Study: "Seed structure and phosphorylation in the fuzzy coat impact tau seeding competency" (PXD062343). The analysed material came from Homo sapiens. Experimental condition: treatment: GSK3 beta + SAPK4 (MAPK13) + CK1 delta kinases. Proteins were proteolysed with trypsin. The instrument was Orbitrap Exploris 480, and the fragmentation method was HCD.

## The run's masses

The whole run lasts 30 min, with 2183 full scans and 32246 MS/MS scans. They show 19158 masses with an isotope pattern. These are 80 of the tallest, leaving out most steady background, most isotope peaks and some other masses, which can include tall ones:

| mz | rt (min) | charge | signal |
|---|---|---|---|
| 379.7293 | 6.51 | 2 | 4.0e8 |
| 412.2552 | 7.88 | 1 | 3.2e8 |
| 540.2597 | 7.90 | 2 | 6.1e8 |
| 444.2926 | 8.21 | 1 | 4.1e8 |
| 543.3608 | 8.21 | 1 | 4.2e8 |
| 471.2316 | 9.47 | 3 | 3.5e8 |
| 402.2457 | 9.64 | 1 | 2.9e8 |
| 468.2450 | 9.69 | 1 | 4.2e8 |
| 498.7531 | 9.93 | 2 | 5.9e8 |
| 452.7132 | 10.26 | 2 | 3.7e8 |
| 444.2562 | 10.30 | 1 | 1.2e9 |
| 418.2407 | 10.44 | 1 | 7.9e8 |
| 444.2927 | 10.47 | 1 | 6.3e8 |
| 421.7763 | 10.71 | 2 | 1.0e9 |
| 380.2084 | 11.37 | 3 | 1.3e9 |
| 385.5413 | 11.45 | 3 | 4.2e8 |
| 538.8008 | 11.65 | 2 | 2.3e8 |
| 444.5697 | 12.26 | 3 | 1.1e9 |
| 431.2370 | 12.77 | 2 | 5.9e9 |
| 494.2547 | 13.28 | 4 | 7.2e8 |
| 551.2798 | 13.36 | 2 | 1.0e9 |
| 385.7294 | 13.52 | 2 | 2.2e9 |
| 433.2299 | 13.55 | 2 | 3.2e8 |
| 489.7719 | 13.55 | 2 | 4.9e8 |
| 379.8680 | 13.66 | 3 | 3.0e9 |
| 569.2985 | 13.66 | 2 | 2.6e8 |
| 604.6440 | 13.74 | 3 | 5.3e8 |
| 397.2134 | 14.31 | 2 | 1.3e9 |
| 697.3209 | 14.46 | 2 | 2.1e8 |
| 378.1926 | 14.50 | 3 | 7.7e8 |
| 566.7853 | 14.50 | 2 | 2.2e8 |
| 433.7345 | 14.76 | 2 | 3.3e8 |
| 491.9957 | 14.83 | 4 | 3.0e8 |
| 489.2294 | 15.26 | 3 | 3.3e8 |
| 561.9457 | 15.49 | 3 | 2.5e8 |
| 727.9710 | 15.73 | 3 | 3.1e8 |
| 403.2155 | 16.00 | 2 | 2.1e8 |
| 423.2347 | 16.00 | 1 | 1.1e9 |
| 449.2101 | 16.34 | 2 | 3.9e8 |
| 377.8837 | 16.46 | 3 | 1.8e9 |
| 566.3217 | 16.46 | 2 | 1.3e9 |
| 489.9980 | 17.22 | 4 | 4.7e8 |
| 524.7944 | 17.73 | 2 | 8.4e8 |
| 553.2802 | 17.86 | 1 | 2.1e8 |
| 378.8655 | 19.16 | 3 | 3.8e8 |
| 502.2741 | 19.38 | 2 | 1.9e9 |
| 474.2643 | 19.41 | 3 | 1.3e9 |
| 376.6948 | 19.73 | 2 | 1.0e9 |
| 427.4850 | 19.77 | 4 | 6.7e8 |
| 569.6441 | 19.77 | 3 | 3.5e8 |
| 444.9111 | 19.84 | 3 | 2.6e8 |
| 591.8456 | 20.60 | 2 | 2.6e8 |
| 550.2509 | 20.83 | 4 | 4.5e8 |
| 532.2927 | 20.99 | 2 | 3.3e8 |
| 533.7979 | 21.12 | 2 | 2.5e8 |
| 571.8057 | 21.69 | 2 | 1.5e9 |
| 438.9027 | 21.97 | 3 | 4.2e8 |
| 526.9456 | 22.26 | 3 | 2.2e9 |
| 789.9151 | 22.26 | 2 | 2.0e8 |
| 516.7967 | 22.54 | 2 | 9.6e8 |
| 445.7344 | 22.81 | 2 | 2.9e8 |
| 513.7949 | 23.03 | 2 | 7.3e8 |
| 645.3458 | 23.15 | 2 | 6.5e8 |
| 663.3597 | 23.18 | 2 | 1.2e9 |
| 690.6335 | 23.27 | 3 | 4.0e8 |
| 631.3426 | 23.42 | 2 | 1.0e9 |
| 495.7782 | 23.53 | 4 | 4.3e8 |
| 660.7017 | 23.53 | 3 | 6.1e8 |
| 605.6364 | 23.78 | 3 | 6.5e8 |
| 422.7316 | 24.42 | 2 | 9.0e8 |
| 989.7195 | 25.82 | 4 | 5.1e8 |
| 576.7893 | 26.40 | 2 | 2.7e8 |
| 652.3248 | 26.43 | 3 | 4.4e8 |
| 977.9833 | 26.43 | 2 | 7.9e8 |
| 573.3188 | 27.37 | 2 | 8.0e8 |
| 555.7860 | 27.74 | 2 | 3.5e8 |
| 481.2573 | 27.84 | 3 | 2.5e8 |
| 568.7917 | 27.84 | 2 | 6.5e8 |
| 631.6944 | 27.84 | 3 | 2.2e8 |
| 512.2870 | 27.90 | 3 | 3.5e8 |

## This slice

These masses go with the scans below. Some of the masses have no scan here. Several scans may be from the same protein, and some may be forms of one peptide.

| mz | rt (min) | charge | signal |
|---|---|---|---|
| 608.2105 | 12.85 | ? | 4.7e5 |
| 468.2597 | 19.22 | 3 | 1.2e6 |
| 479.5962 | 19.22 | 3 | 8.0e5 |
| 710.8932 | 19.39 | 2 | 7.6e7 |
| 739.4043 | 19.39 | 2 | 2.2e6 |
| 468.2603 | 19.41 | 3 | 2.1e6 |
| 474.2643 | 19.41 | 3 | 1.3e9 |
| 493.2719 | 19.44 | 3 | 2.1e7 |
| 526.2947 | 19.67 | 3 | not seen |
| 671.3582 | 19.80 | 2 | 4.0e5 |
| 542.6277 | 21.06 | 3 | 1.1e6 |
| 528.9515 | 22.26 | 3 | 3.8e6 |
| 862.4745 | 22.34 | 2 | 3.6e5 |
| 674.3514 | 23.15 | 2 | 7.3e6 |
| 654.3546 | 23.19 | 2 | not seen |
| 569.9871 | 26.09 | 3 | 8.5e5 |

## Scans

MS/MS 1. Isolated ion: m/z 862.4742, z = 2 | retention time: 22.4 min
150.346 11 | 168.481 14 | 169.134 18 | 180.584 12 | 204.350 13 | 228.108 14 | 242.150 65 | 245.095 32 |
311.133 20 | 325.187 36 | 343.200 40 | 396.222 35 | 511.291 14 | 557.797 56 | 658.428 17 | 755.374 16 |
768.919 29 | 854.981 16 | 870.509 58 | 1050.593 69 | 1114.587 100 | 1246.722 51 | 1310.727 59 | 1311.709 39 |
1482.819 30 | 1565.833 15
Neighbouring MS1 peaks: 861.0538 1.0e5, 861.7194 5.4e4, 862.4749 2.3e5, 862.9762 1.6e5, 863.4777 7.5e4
Fragment assignments: 658.43 -> y5, 870.51 -> y7 +PD, 1114.59 -> y9 +PM(ox), 557.80 -> y9²⁺, 1310.73 -> y11 +PV, 1482.82 -> y13 +TA, 242.15 -> b2 +LQ, 343.20 -> b3 +T, 511.29 -> b5 +AP, 1246.72 -> y11-CH4SO, 325.19 -> b3-H2O, 396.22 -> b4-H2O, 245.10 -> int. PM(ox)
Rank 1: LQTAPVPM(ox)PDLK(cam)NVK (prob. 60%) / LQTAPVP(ox)MPDLK(cam)NVK (prob. 5%) / something unlisted (prob. 35%)
The doubt is over which residue is modified.
Protein: Microtubule-associated protein tau (MAPT, P10636), if the peptide is right

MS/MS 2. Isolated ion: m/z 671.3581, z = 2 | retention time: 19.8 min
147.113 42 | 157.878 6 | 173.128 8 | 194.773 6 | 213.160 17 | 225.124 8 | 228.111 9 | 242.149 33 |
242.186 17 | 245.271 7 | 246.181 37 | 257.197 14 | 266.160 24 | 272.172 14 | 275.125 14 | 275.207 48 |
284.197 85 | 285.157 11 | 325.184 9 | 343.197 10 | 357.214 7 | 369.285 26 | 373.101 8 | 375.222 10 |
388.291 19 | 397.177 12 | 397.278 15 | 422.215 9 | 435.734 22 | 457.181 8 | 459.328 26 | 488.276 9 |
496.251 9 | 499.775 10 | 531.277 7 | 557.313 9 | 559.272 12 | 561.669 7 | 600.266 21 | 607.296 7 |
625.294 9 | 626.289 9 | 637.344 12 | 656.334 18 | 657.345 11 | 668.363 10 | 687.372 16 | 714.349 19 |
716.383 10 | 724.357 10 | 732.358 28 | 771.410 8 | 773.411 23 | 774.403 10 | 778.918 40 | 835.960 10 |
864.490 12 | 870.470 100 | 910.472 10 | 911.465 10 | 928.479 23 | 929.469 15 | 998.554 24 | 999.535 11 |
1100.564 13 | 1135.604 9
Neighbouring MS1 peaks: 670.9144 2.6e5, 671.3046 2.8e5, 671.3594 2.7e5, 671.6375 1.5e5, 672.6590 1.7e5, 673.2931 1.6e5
Fragment assignments: 147.11 -> y1 +K, 375.22 -> y3 +DL, 488.28 -> y4 +P(ox), 732.36 -> y6 +PM(ox), 928.48 -> y8 +PV, 1100.56 -> y10 +TA, 242.15 -> b2 +LQ, 343.20 -> b3 +T, 242.19 -> y2-H2O, 357.21 -> y3-H2O, 668.36 -> y6-CH4SO, 714.35 -> y6-H2O, 910.47 -> y8-H2O, 225.12 -> b2-NH3, 325.18 -> b3-H2O
Rank 1: LQTAPVPM(ox)P(ox)DLK (prob. 65%) / LQTAPVP(ox)M(ox)PDLK (prob. 5%) / something unlisted (prob. 30%)
The doubt is over which residue is modified.
Protein: Microtubule-associated protein tau (MAPT, P10636), if the peptide is right

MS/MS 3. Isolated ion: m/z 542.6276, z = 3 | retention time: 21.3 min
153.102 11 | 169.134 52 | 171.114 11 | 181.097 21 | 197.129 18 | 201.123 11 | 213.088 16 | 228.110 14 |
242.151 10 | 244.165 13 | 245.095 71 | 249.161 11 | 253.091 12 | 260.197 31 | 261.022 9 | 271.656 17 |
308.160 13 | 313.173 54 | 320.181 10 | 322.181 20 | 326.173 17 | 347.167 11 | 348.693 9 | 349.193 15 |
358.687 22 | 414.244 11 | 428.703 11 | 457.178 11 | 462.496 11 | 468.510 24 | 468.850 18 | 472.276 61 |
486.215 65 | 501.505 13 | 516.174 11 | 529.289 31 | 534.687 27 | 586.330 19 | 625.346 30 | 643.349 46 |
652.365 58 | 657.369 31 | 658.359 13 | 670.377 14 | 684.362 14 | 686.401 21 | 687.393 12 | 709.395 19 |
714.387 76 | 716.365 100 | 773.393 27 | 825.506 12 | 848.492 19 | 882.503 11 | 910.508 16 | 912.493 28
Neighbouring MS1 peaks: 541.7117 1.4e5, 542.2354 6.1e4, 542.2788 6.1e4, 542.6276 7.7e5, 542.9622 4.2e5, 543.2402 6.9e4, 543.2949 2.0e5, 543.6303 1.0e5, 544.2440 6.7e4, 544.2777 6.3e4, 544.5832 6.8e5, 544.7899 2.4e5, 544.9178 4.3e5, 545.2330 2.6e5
Fragment assignments: 260.20 -> y2 +LK, 472.28 -> y4 +PD, 716.37 -> y6 +PM(ox), 358.69 -> y6²⁺, 912.49 -> y8 +PV, 414.24 -> b3 +(cam)-SRL, 271.66 -> b4²⁺ +Q, 643.35 -> b5 +T, 322.18 -> b5²⁺, 714.39 -> b6 +A, 910.51 -> b8 +PV, 652.37 -> y6-CH4SO, 848.49 -> y8-CH4SO, 625.35 -> b5-H2O, 313.17 -> b5-H2O²⁺, 348.69 -> b6-H2O²⁺, 326.17 -> int. PDL, 457.18 -> int. PM(ox)PD
Rank 1: (cam)-SRLQTAPVPM(ox)PDLK (prob. 65%) / something unlisted (prob. 35%)
Protein: Microtubule-associated protein tau (MAPT, P10636), if the peptide is right

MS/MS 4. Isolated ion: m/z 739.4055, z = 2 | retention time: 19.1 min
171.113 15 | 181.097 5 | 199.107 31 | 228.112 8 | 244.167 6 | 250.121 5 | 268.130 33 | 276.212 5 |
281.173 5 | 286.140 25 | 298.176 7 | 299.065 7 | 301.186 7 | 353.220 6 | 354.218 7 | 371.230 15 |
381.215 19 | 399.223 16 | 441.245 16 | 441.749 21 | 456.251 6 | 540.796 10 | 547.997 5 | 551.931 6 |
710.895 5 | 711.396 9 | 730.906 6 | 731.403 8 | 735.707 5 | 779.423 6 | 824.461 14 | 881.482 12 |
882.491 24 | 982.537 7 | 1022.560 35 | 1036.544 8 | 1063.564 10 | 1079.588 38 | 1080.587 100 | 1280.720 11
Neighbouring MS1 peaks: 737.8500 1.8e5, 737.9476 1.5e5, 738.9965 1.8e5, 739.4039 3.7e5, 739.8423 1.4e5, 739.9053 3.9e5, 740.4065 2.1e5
Fragment assignments: 244.17 -> y2 +PK, 881.48 -> y7, 441.25 -> y7²⁺, 982.54 -> y8 +T, 1079.59 -> y9 +P, 199.11 -> b2 +TP, 286.14 -> b3 +S, 399.22 -> b4 +L, 181.10 -> b2-H2O, 268.13 -> b3-H2O, 381.22 -> b4-H2O, 171.11 -> a2, 371.23 -> a4, 298.18 -> int. PSL
Rank 1: TPSLPTPPTRE(cam)PK (prob. 65%) / something unlisted (prob. 35%)
Protein: Microtubule-associated protein tau (MAPT, P10636), if the peptide is right

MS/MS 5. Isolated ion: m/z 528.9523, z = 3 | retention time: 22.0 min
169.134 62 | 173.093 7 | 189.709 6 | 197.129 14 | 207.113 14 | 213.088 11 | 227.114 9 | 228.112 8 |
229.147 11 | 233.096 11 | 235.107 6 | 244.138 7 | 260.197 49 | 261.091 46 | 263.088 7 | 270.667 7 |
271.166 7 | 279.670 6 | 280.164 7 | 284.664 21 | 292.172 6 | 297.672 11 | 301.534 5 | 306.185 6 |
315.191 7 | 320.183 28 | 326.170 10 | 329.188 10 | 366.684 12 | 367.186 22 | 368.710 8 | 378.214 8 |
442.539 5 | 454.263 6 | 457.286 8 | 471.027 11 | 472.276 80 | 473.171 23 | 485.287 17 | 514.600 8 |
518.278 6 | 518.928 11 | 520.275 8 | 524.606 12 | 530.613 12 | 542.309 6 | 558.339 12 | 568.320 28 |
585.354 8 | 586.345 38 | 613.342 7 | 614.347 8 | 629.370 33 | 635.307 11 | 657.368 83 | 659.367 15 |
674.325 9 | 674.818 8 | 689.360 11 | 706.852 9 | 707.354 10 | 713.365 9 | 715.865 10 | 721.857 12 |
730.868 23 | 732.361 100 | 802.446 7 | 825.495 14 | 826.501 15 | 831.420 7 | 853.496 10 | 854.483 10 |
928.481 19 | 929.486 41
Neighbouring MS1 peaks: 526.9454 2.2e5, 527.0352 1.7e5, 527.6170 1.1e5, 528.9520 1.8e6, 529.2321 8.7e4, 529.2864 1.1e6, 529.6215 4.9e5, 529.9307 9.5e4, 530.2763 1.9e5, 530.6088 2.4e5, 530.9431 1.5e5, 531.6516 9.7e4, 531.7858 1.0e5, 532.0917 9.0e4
Fragment assignments: 260.20 -> y2 +LK, 472.28 -> y4 +PD, 635.31 -> y5 +M(diox), 732.36 -> y6 +P, 366.68 -> y6²⁺, 928.48 -> y8 +PV, 244.14 -> b2 +SR, 485.29 -> b4 +LQ, 657.37 -> b6 +TA, 329.19 -> b6²⁺, 853.50 -> b8 +PV, 454.26 -> y4-H2O, 227.11 -> b2-NH3, 568.32 -> b5-H2O, 284.66 -> b5-H2O²⁺, 320.18 -> b6-H2O²⁺, 368.71 -> b7-H2O²⁺, 457.29 -> a4, 629.37 -> a6, 825.50 -> a8, 169.13 -> int. PV-CO, 173.09 -> int. TA, 197.13 -> int. PV, 213.09 -> int. PD, 233.10 -> int. PM(diox)-CO, 261.09 -> int. PM(diox), 326.17 -> int. PDL, 473.17 -> int. PM(diox)PD
Rank 1: SRLQTAPVPM(diox)PDLK (prob. 90%)
Protein: Microtubule-associated protein tau (MAPT, P10636)

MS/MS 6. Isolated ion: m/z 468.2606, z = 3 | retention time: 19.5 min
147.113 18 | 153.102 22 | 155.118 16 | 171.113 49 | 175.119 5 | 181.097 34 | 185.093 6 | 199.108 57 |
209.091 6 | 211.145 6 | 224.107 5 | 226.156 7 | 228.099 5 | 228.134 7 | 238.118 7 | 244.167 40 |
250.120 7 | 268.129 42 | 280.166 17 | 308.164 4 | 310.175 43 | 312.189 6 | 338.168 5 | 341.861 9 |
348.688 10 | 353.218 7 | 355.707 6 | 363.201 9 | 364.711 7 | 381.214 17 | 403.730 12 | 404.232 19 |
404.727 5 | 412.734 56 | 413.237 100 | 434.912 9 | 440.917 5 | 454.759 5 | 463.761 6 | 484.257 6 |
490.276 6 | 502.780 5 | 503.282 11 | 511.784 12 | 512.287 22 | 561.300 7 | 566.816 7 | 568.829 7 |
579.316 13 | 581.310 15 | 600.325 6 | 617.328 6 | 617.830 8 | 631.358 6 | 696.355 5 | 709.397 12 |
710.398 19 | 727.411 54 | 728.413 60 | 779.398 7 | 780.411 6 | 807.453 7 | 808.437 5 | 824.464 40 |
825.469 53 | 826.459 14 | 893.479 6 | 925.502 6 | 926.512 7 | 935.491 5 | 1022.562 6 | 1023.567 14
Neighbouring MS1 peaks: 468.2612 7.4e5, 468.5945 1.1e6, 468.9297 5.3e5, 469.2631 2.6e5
Fragment assignments: 147.11 -> y1 +K, 244.17 -> y2 +P, 727.41 -> y6, 824.46 -> y7 +P, 412.73 -> y7²⁺, 925.50 -> y8 +T, 1022.56 -> y9 +P, 511.78 -> y9²⁺, 199.11 -> b2 +TP, 268.13 -> b3 +S(-h2o), 381.21 -> b4 +L, 579.32 -> b6 +PT, 226.16 -> y2-H2O, 512.29 -> y4-NH3, 709.40 -> y6-H2O, 403.73 -> y7-H2O²⁺, 502.78 -> y9-H2O²⁺, 181.10 -> b2-H2O, 250.12 -> b3-H2O, 363.20 -> b4-H2O, 561.30 -> b6-H2O, 171.11 -> a2, 353.22 -> a4, 211.15 -> int. LP, 280.17 -> int. PS(-h2o)L
Rank 1: TPS(-h2o)LPTPPTREPK (prob. 65%) / T(-h2o)PSLPTPPTREPK (prob. 25%)
The doubt is over which residue is modified.
Protein: Microtubule-associated protein tau (MAPT, P10636)

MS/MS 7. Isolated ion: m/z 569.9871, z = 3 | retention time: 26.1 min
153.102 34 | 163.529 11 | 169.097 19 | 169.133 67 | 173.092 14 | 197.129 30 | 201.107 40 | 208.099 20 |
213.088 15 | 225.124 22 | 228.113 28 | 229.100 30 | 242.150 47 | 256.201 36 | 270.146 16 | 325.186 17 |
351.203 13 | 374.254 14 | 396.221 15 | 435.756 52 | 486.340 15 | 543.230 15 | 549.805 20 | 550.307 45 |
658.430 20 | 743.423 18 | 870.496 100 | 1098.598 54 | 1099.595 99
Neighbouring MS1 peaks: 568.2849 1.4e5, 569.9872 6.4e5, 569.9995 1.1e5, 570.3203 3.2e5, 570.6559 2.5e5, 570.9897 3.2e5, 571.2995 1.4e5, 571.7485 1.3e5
Fragment assignments: 658.43 -> y5, 870.50 -> y7 +PD, 435.76 -> y7²⁺, 1098.60 -> y9 +PM, 549.81 -> y9²⁺, 242.15 -> b2 +LQ, 225.12 -> b2-NH3, 325.19 -> b3-H2O, 396.22 -> b4-H2O, 270.15 -> int. TAP
Rank 1: LQTAPVPMPDLK(cam)NVK (prob. 25%) / LQTAPVPMPDLKNVK(cam) (prob. 5%) / something unlisted (prob. 70%)
The doubt is over which residue is modified.
Protein: Microtubule-associated protein tau (MAPT, P10636), if the peptide is right

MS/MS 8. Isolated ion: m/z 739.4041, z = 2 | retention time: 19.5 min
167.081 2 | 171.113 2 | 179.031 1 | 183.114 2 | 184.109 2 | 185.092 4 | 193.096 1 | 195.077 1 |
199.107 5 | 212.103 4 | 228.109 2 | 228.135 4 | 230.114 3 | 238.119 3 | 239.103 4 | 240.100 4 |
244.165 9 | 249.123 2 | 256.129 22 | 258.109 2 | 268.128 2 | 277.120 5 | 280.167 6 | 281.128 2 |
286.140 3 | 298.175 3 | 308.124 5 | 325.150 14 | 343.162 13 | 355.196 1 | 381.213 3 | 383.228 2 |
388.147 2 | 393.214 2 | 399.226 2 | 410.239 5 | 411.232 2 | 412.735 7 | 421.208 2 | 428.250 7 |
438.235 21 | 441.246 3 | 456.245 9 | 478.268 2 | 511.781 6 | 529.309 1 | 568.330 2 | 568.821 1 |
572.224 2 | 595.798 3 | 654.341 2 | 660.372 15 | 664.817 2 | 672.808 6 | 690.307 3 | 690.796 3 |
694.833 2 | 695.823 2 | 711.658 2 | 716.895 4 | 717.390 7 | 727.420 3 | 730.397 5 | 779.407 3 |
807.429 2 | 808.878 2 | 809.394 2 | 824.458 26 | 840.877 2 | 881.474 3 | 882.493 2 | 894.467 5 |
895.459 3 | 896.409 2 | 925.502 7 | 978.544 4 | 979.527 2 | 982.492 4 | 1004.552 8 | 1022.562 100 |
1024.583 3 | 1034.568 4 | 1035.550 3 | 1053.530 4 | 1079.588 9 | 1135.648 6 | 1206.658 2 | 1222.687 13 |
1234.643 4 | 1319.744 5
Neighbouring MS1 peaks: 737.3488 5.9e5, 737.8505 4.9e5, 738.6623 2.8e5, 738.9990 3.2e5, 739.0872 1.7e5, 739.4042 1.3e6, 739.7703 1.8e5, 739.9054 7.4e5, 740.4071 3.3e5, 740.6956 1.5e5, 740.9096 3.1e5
Fragment assignments: 244.17 -> y2 +PK, 529.31 -> y4 +RE, 727.42 -> y6 +PT, 824.46 -> y7 +P, 412.74 -> y7²⁺, 925.50 -> y8 +T, 1022.56 -> y9 +P, 511.78 -> y9²⁺, 1135.65 -> y10 +L, 568.33 -> y10²⁺, 1222.69 -> y11 +S, 1319.74 -> y12 +P, 660.37 -> y12²⁺, 256.13 -> b2 +(cam)-TP, 343.16 -> b3 +S, 456.25 -> b4 +L, 654.34 -> b6 +PT, 1234.64 -> b11, 355.20 -> y3-H2O, 807.43 -> y7-NH3, 1004.55 -> y9-H2O, 238.12 -> b2-H2O, 325.15 -> b3-H2O, 438.24 -> b4-H2O, 228.14 -> a2, 428.25 -> a4, 730.40 -> p-H2O²⁺, 167.08 -> int. PS-H2O, 171.11 -> int. PT-CO, 185.09 -> int. PS, 199.11 -> int. PT, 280.17 -> int. PSL-H2O, 298.18 -> int. PSL, 393.21 -> int. PTPP, 399.23 -> int. SLPT
Rank 1: (cam)-TPSLPTPPTREPK (prob. 85%) / something unlisted (prob. 15%)
Protein: Microtubule-associated protein tau (MAPT, P10636)

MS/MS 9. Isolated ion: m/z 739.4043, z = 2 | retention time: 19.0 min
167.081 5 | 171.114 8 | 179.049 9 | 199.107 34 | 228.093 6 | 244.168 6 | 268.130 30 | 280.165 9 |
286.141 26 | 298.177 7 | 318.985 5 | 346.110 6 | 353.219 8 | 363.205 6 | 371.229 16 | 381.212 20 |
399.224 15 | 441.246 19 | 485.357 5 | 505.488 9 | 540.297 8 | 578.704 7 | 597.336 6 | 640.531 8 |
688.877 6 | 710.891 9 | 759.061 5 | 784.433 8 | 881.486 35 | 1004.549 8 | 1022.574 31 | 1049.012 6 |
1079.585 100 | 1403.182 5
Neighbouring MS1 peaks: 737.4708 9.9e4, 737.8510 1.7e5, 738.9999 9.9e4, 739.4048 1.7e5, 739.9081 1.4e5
Fragment assignments: 244.17 -> y2 +PK, 784.43 -> y6, 881.49 -> y7 +P, 441.25 -> y7²⁺, 1079.59 -> y9 +PT, 540.30 -> y9²⁺, 688.88 -> y12²⁺ +PSL, 199.11 -> b2 +TP, 286.14 -> b3 +S, 399.22 -> b4 +L, 268.13 -> b3-H2O, 381.21 -> b4-H2O, 171.11 -> a2, 371.23 -> a4, 280.17 -> int. PSL-H2O, 298.18 -> int. PSL
Rank 1: TPSLPTPPTRE(cam)PK (prob. 70%) / something unlisted (prob. 30%)
Protein: Microtubule-associated protein tau (MAPT, P10636), if the peptide is right

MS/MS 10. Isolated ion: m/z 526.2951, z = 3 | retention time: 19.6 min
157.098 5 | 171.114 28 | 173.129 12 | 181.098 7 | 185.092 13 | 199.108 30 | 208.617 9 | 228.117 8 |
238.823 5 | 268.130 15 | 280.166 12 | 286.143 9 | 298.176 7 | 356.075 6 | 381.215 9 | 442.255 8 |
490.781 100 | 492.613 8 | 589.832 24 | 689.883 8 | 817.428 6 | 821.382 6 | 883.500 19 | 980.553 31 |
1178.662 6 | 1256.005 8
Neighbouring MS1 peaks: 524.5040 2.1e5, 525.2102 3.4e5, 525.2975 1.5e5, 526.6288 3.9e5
Fragment assignments: 883.50 -> y7, 442.26 -> y7²⁺, 980.55 -> y8 +P, 490.78 -> y8²⁺, 1178.66 -> y10 +PT, 589.83 -> y10²⁺, 689.88 -> y12²⁺ +SL, 492.61 -> y13³⁺ +P, 199.11 -> b2 +TP, 286.14 -> b3 +S, 181.10 -> b2-H2O, 268.13 -> b3-H2O, 381.22 -> b4-H2O, 171.11 -> a2, 157.10 -> int. PS-CO, 185.09 -> int. PS, 280.17 -> int. PSL-H2O, 298.18 -> int. PSL
Rank 1: TPSLPTPPTREPK(fo)K (prob. 35%) / something unlisted (prob. 65%)
Protein: Microtubule-associated protein tau (MAPT, P10636), if the peptide is right

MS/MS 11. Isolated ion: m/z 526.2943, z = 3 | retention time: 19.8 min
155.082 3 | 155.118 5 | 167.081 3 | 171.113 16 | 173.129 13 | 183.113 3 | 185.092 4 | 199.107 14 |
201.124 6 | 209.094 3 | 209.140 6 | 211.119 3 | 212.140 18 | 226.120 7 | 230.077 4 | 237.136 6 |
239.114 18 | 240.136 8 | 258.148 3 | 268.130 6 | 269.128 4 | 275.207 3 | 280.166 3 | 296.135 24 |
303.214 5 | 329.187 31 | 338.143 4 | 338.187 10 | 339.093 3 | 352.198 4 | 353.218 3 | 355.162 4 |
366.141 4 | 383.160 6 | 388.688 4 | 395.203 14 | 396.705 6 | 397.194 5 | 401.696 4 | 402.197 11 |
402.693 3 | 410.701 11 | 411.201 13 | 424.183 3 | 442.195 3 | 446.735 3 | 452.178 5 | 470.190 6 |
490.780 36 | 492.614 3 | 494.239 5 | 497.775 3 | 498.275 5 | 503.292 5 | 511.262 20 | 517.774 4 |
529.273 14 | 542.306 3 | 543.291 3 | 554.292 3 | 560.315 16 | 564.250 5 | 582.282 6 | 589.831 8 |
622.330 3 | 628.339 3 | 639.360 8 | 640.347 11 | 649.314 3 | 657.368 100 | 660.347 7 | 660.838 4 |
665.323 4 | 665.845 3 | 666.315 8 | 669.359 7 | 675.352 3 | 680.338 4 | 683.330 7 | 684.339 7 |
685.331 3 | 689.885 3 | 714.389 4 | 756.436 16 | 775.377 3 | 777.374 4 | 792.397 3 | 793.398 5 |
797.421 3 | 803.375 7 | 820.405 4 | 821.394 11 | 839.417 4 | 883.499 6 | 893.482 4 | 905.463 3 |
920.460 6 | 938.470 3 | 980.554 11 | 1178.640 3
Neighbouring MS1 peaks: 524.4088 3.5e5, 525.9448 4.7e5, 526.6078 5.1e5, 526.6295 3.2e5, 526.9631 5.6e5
Fragment assignments: 883.50 -> y7, 980.55 -> y8 +P, 490.78 -> y8²⁺, 1178.64 -> y10 +PT, 589.83 -> y10²⁺, 689.89 -> y12²⁺ +SL, 492.61 -> y13³⁺ +P, 199.11 -> b2 +TP, 268.13 -> b3-H2O, 171.11 -> a2, 258.15 -> a3
Rank 1: TPSLPTPPTREPK(fo)K (prob. 20%) / TPSLPTPPT(fo)REPKK (prob. 15%) / something unlisted (prob. 65%)
The doubt is over which residue is modified.
Protein: Microtubule-associated protein tau (MAPT, P10636), if the peptide is right

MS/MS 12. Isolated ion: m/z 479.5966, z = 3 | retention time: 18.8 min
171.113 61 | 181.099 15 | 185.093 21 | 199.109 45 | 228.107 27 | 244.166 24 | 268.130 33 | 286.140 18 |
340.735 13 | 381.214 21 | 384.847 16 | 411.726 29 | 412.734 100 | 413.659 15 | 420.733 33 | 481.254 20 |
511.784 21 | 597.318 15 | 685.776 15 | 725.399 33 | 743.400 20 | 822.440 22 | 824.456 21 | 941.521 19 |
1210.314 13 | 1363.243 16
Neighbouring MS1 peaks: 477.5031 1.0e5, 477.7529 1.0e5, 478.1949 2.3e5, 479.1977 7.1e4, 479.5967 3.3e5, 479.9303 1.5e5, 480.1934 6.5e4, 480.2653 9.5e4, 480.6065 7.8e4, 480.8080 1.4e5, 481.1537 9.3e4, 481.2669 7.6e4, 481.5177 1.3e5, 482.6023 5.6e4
Fragment assignments: 244.17 -> y2 +PK, 743.40 -> y6, 420.73 -> y7²⁺ +P, 941.52 -> y8 +T, 199.11 -> b2 +TP, 286.14 -> b3 +S, 597.32 -> b6 +LPT, 725.40 -> y6-H2O, 822.44 -> y7-H2O, 411.73 -> y7-H2O²⁺, 181.10 -> b2-H2O, 268.13 -> b3-H2O, 381.21 -> b4-H2O, 171.11 -> a2, 185.09 -> int. PS
Rank 1: TPSLPTPP(ox)TREPK (prob. 40%) / TPSLP(ox)TPPTREPK (prob. 25%) / something unlisted (prob. 35%)
The doubt is over which residue is modified.
Protein: Microtubule-associated protein tau (MAPT, P10636), if the peptide is right

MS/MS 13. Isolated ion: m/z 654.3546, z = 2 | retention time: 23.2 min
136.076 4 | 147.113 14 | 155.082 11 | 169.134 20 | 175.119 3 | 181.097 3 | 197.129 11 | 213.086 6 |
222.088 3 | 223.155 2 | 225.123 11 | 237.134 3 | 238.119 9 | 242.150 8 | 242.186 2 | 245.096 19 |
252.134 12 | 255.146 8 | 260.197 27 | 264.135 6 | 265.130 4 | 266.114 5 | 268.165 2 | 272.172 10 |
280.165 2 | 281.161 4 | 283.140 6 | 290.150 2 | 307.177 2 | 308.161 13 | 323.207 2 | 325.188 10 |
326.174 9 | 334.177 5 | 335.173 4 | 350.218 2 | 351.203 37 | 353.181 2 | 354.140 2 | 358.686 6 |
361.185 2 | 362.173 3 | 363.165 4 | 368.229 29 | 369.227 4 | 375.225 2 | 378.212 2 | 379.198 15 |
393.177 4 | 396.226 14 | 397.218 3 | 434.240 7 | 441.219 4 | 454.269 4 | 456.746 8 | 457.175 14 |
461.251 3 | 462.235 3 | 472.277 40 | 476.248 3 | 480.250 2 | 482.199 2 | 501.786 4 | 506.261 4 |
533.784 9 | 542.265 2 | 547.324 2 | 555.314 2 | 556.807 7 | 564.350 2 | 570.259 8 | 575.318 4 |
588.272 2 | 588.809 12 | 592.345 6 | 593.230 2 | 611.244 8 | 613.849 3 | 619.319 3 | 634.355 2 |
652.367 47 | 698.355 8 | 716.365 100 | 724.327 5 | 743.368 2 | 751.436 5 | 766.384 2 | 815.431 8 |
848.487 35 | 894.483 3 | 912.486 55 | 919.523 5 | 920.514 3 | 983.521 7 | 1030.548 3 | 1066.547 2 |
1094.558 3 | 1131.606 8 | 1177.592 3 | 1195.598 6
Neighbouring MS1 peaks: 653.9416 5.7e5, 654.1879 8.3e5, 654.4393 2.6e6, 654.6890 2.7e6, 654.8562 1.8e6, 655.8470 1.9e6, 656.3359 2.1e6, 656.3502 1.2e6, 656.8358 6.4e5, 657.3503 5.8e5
Fragment assignments: 147.11 -> y1 +K, 260.20 -> y2 +L, 375.23 -> y3 +D, 472.28 -> y4 +P, 716.37 -> y6 +PM(ox), 358.69 -> y6²⁺, 815.43 -> y7 +V, 912.49 -> y8 +P, 456.75 -> y8²⁺, 983.52 -> y9 +A, 533.78 -> y10²⁺ +T(-h2o), 242.15 -> b2 +LQ, 325.19 -> b3 +T(-h2o), 396.23 -> b4 +A, 592.35 -> b6 +PV, 242.19 -> y2-H2O, 454.27 -> y4-H2O, 555.31 -> y5-CH4SO, 652.37 -> y6-CH4SO, 698.36 -> y6-H2O, 751.44 -> y7-CH4SO, 848.49 -> y8-CH4SO, 894.48 -> y8-H2O, 919.52 -> y9-CH4SO, 501.79 -> y10-CH4SO²⁺, 1177.59 -> y11-NH3, 588.81 -> y11-H2O²⁺, 225.12 -> b2-NH3, 307.18 -> b3-H2O, 308.16 -> b3-NH3, 378.21 -> b4-H2O, 379.20 -> b4-NH3, 476.25 -> b5-NH3, 575.32 -> b6-NH3, 368.23 -> a4, 564.35 -> a6, 155.08 -> int. T(-h2o)A, 169.13 -> int. PV-CO, 197.13 -> int. PV, 213.09 -> int. PD, 245.10 -> int. PM(ox), 252.13 -> int. T(-h2o)AP, 265.13 -> int. QT(-h2o)A-H2O, 268.17 -> int. APV, 283.14 -> int. QT(-h2o)A, 351.20 -> int. T(-h2o)APV, 441.22 -> int. PVPM(ox), 457.18 -> int. PM(ox)PD, 570.26 -> int. PM(ox)PDL
Rank 1: LQT(-h2o)APVPM(ox)PDLK (prob. 85%) / something unlisted (prob. 15%)
Protein: Microtubule-associated protein tau (MAPT, P10636)

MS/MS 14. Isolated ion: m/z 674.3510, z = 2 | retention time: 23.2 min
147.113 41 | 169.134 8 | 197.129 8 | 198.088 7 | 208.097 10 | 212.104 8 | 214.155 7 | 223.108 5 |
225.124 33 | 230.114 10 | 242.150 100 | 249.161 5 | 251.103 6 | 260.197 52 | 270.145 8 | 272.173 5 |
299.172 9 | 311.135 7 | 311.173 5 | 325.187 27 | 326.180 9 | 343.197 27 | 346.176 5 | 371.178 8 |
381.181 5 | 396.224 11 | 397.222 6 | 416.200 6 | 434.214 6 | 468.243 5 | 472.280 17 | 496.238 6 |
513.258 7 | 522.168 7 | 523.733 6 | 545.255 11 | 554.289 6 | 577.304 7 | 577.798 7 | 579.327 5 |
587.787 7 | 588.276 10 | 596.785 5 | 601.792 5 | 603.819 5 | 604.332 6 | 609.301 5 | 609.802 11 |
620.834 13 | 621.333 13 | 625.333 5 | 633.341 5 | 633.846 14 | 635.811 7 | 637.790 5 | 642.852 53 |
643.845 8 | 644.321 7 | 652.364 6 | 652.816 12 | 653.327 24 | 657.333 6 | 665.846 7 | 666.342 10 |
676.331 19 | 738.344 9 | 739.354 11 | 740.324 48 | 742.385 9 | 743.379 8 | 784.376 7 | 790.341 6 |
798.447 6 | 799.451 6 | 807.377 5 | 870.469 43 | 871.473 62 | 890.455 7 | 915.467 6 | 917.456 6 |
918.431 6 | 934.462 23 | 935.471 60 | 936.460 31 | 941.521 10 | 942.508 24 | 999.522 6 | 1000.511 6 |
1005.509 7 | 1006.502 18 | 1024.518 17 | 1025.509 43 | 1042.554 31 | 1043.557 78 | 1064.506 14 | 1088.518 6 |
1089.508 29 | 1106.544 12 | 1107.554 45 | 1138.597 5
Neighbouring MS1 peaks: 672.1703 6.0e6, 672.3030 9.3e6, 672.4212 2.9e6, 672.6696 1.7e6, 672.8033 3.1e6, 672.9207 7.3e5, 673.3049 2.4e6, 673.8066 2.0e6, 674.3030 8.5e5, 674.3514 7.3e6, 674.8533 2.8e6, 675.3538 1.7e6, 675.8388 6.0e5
Against scan 13, this peptide measures about 39.99 Da heavier. The peaks in common include scan 13's b2, y1 and y2.
Fragment assignments: 147.11 -> y1 +K, 260.20 -> y2 +L, 738.34 -> y6, 934.46 -> y8 +PV, 1005.51 -> y9 +A, 1106.54 -> y10 +T, 242.15 -> b2 +LQ, 343.20 -> b3 +T, 1088.52 -> b10, 870.47 -> y8-CH4SO, 917.46 -> y8-NH3, 1042.55 -> y10-CH4SO, 1089.51 -> y10-NH3, 609.30 -> y11-NH3²⁺, 225.12 -> b2-NH3, 325.19 -> b3-H2O, 396.22 -> b4-H2O, 214.16 -> a2, 665.85 -> p-NH3²⁺, 270.15 -> int. TAP, 666.34 -> p-NH3²⁺ isotope
Rank 1: LQTAPVPM(ox)PDLK and a sodium ion in place of a proton (+21.982 Da), position not fixed by the fragments (prob. 85%) / something unlisted (prob. 15%)
Protein: Microtubule-associated protein tau (MAPT, P10636)

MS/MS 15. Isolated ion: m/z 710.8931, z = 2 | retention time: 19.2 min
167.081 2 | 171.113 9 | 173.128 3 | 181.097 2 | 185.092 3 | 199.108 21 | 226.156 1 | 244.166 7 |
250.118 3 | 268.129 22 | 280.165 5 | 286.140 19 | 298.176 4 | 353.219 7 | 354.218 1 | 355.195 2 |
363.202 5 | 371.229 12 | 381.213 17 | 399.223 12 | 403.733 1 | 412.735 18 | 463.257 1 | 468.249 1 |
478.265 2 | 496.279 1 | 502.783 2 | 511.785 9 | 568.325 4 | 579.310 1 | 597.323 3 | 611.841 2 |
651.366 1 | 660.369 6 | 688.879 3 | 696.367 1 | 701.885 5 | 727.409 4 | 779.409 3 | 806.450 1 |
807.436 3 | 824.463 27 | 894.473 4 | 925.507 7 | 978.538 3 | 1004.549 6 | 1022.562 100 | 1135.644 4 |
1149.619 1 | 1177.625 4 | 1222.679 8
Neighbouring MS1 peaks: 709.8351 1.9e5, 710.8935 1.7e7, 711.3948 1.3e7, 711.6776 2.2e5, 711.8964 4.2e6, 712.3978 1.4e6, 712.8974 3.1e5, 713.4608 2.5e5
Relative to scan 8, the neutral mass is about 57.02 Da lighter. Recurring here: that scan's y7²⁺, y8, y9, y9²⁺, y10, y10²⁺, y11 and y12²⁺. Moved by the same mass: scan 8's b2 to 199.11, b3 to 286.14, b4 to 399.22, b6 to 597.32, b11 to 1177.63.
Fragment assignments: 244.17 -> y2 +PK, 727.41 -> y6, 824.46 -> y7 +P, 412.74 -> y7²⁺, 925.51 -> y8 +T, 463.26 -> y8²⁺, 1022.56 -> y9 +P, 511.79 -> y9²⁺, 1135.64 -> y10 +L, 568.33 -> y10²⁺, 1222.68 -> y11 +S, 611.84 -> y11²⁺, 660.37 -> y12²⁺ +P, 199.11 -> b2 +TP, 286.14 -> b3 +S, 399.22 -> b4 +L, 496.28 -> b5 +P, 597.32 -> b6 +T, 1177.63 -> b11, 226.16 -> y2-H2O, 355.20 -> y3-H2O, 806.45 -> y7-H2O, 807.44 -> y7-NH3, 403.73 -> y7-H2O²⁺, 1004.55 -> y9-H2O, 502.78 -> y9-H2O²⁺, 651.37 -> y12-H2O²⁺, 181.10 -> b2-H2O, 268.13 -> b3-H2O, 381.21 -> b4-H2O, 478.27 -> b5-H2O, 579.31 -> b6-H2O, 171.11 -> a2, 371.23 -> a4, 1149.62 -> a11, 701.89 -> p-H2O²⁺, 167.08 -> int. PS-H2O, 185.09 -> int. PS, 280.17 -> int. PSL-H2O, 298.18 -> int. PSL
Rank 1: TPSLPTPPTREPK (prob. 99%)
Protein: Microtubule-associated protein tau (MAPT, P10636)

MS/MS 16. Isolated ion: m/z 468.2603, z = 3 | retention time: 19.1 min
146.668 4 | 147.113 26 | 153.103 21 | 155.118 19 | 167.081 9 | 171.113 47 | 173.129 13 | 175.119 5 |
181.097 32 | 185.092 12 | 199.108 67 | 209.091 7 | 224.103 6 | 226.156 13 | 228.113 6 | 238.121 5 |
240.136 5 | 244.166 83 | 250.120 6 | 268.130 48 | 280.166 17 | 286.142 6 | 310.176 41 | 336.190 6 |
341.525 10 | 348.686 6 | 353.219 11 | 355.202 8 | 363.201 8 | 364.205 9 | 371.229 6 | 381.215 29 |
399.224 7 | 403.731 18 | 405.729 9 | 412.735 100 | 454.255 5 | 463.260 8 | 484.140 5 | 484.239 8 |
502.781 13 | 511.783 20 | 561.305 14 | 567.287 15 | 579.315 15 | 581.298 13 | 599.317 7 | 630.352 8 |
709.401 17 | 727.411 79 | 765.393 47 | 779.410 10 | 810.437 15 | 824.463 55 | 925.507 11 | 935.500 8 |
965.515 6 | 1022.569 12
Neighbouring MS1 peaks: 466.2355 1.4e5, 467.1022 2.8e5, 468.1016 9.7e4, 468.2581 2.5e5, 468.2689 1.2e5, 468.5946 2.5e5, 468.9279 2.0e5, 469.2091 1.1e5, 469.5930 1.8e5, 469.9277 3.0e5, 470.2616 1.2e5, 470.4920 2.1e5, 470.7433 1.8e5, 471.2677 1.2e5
Against scan 15, this peptide measures about 18.01 Da lighter. Shared peaks include that scan's y2, y6, y7, y7²⁺, y8, y8²⁺, y9 and y9²⁺. Shifted by that mass: that scan's b3 to 268.13, b4 to 381.22, b6 to 579.32.
Fragment assignments: 147.11 -> y1 +K, 244.17 -> y2 +P, 630.35 -> y5 +TRE, 727.41 -> y6 +P, 364.21 -> y6²⁺, 824.46 -> y7 +P, 412.74 -> y7²⁺, 925.51 -> y8 +T, 463.26 -> y8²⁺, 1022.57 -> y9 +P, 511.78 -> y9²⁺, 199.11 -> b2 +TP, 268.13 -> b3 +S(-h2o), 381.22 -> b4 +L, 579.32 -> b6 +PT, 226.16 -> y2-H2O, 355.20 -> y3-H2O, 709.40 -> y6-H2O, 403.73 -> y7-H2O²⁺, 454.26 -> y8-H2O²⁺, 502.78 -> y9-H2O²⁺, 181.10 -> b2-H2O, 250.12 -> b3-H2O, 363.20 -> b4-H2O, 561.31 -> b6-H2O, 171.11 -> a2, 240.14 -> a3, 353.22 -> a4, 167.08 -> int. PS(-h2o), 280.17 -> int. PS(-h2o)L
Rank 1: TPS(-h2o)LPTPPTREPK (prob. 60%) / T(-h2o)PSLPTPPTREPK (prob. 25%) / something unlisted (prob. 15%)
The doubt is over which residue is modified.
Protein: Microtubule-associated protein tau (MAPT, P10636)

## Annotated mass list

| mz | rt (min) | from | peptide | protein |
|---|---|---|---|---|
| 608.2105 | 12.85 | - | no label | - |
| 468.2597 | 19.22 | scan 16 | TPS(-h2o)LPTPPTREPK (site uncertain) | MAPT |
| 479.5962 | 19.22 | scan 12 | TPSLPTPP(ox)TREPK (only a guess) | MAPT, if the peptide is right |
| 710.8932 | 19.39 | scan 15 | TPSLPTPPTREPK | MAPT |
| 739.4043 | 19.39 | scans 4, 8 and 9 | (cam)-TPSLPTPPTREPK | MAPT |
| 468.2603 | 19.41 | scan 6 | TPS(-h2o)LPTPPTREPK (site uncertain) | MAPT |
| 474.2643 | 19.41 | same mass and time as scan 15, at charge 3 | TPSLPTPPTREPK | MAPT |
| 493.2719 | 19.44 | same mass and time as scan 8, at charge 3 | (cam)-TPSLPTPPTREPK | MAPT |
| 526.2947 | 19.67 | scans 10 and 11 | TPSLPTPPTREPK(fo)K (only a guess) | MAPT, if the peptide is right |
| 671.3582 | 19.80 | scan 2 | LQTAPVPM(ox)P(ox)DLK (uncertain) | MAPT, if the peptide is right |
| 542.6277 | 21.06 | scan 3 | (cam)-SRLQTAPVPM(ox)PDLK (uncertain) | MAPT, if the peptide is right |
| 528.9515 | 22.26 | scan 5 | SRLQTAPVPM(diox)PDLK | MAPT |
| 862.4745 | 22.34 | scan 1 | LQTAPVPM(ox)PDLK(cam)NVK (uncertain) | MAPT, if the peptide is right |
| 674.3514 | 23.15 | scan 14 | LQTAPVPM(ox)PDLK with a sodium ion in place of a proton (+21.982 Da) (unlocalised) | MAPT |
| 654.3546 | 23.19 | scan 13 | LQT(-h2o)APVPM(ox)PDLK | MAPT |
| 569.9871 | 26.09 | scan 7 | LQTAPVPMPDLK(cam)NVK (only a guess) | MAPT, if the peptide is right |

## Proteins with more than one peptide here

- Scans 5, 6, 8, 13, 14, 15 and 16: 3 peptides of Microtubule-associated protein tau (MAPT, P10636). These scans cover residues 529-541 and 558-571 of its 758 residues. Scans 1, 2, 3, 4, 7, 9, 10, 11 and 12 may belong here too.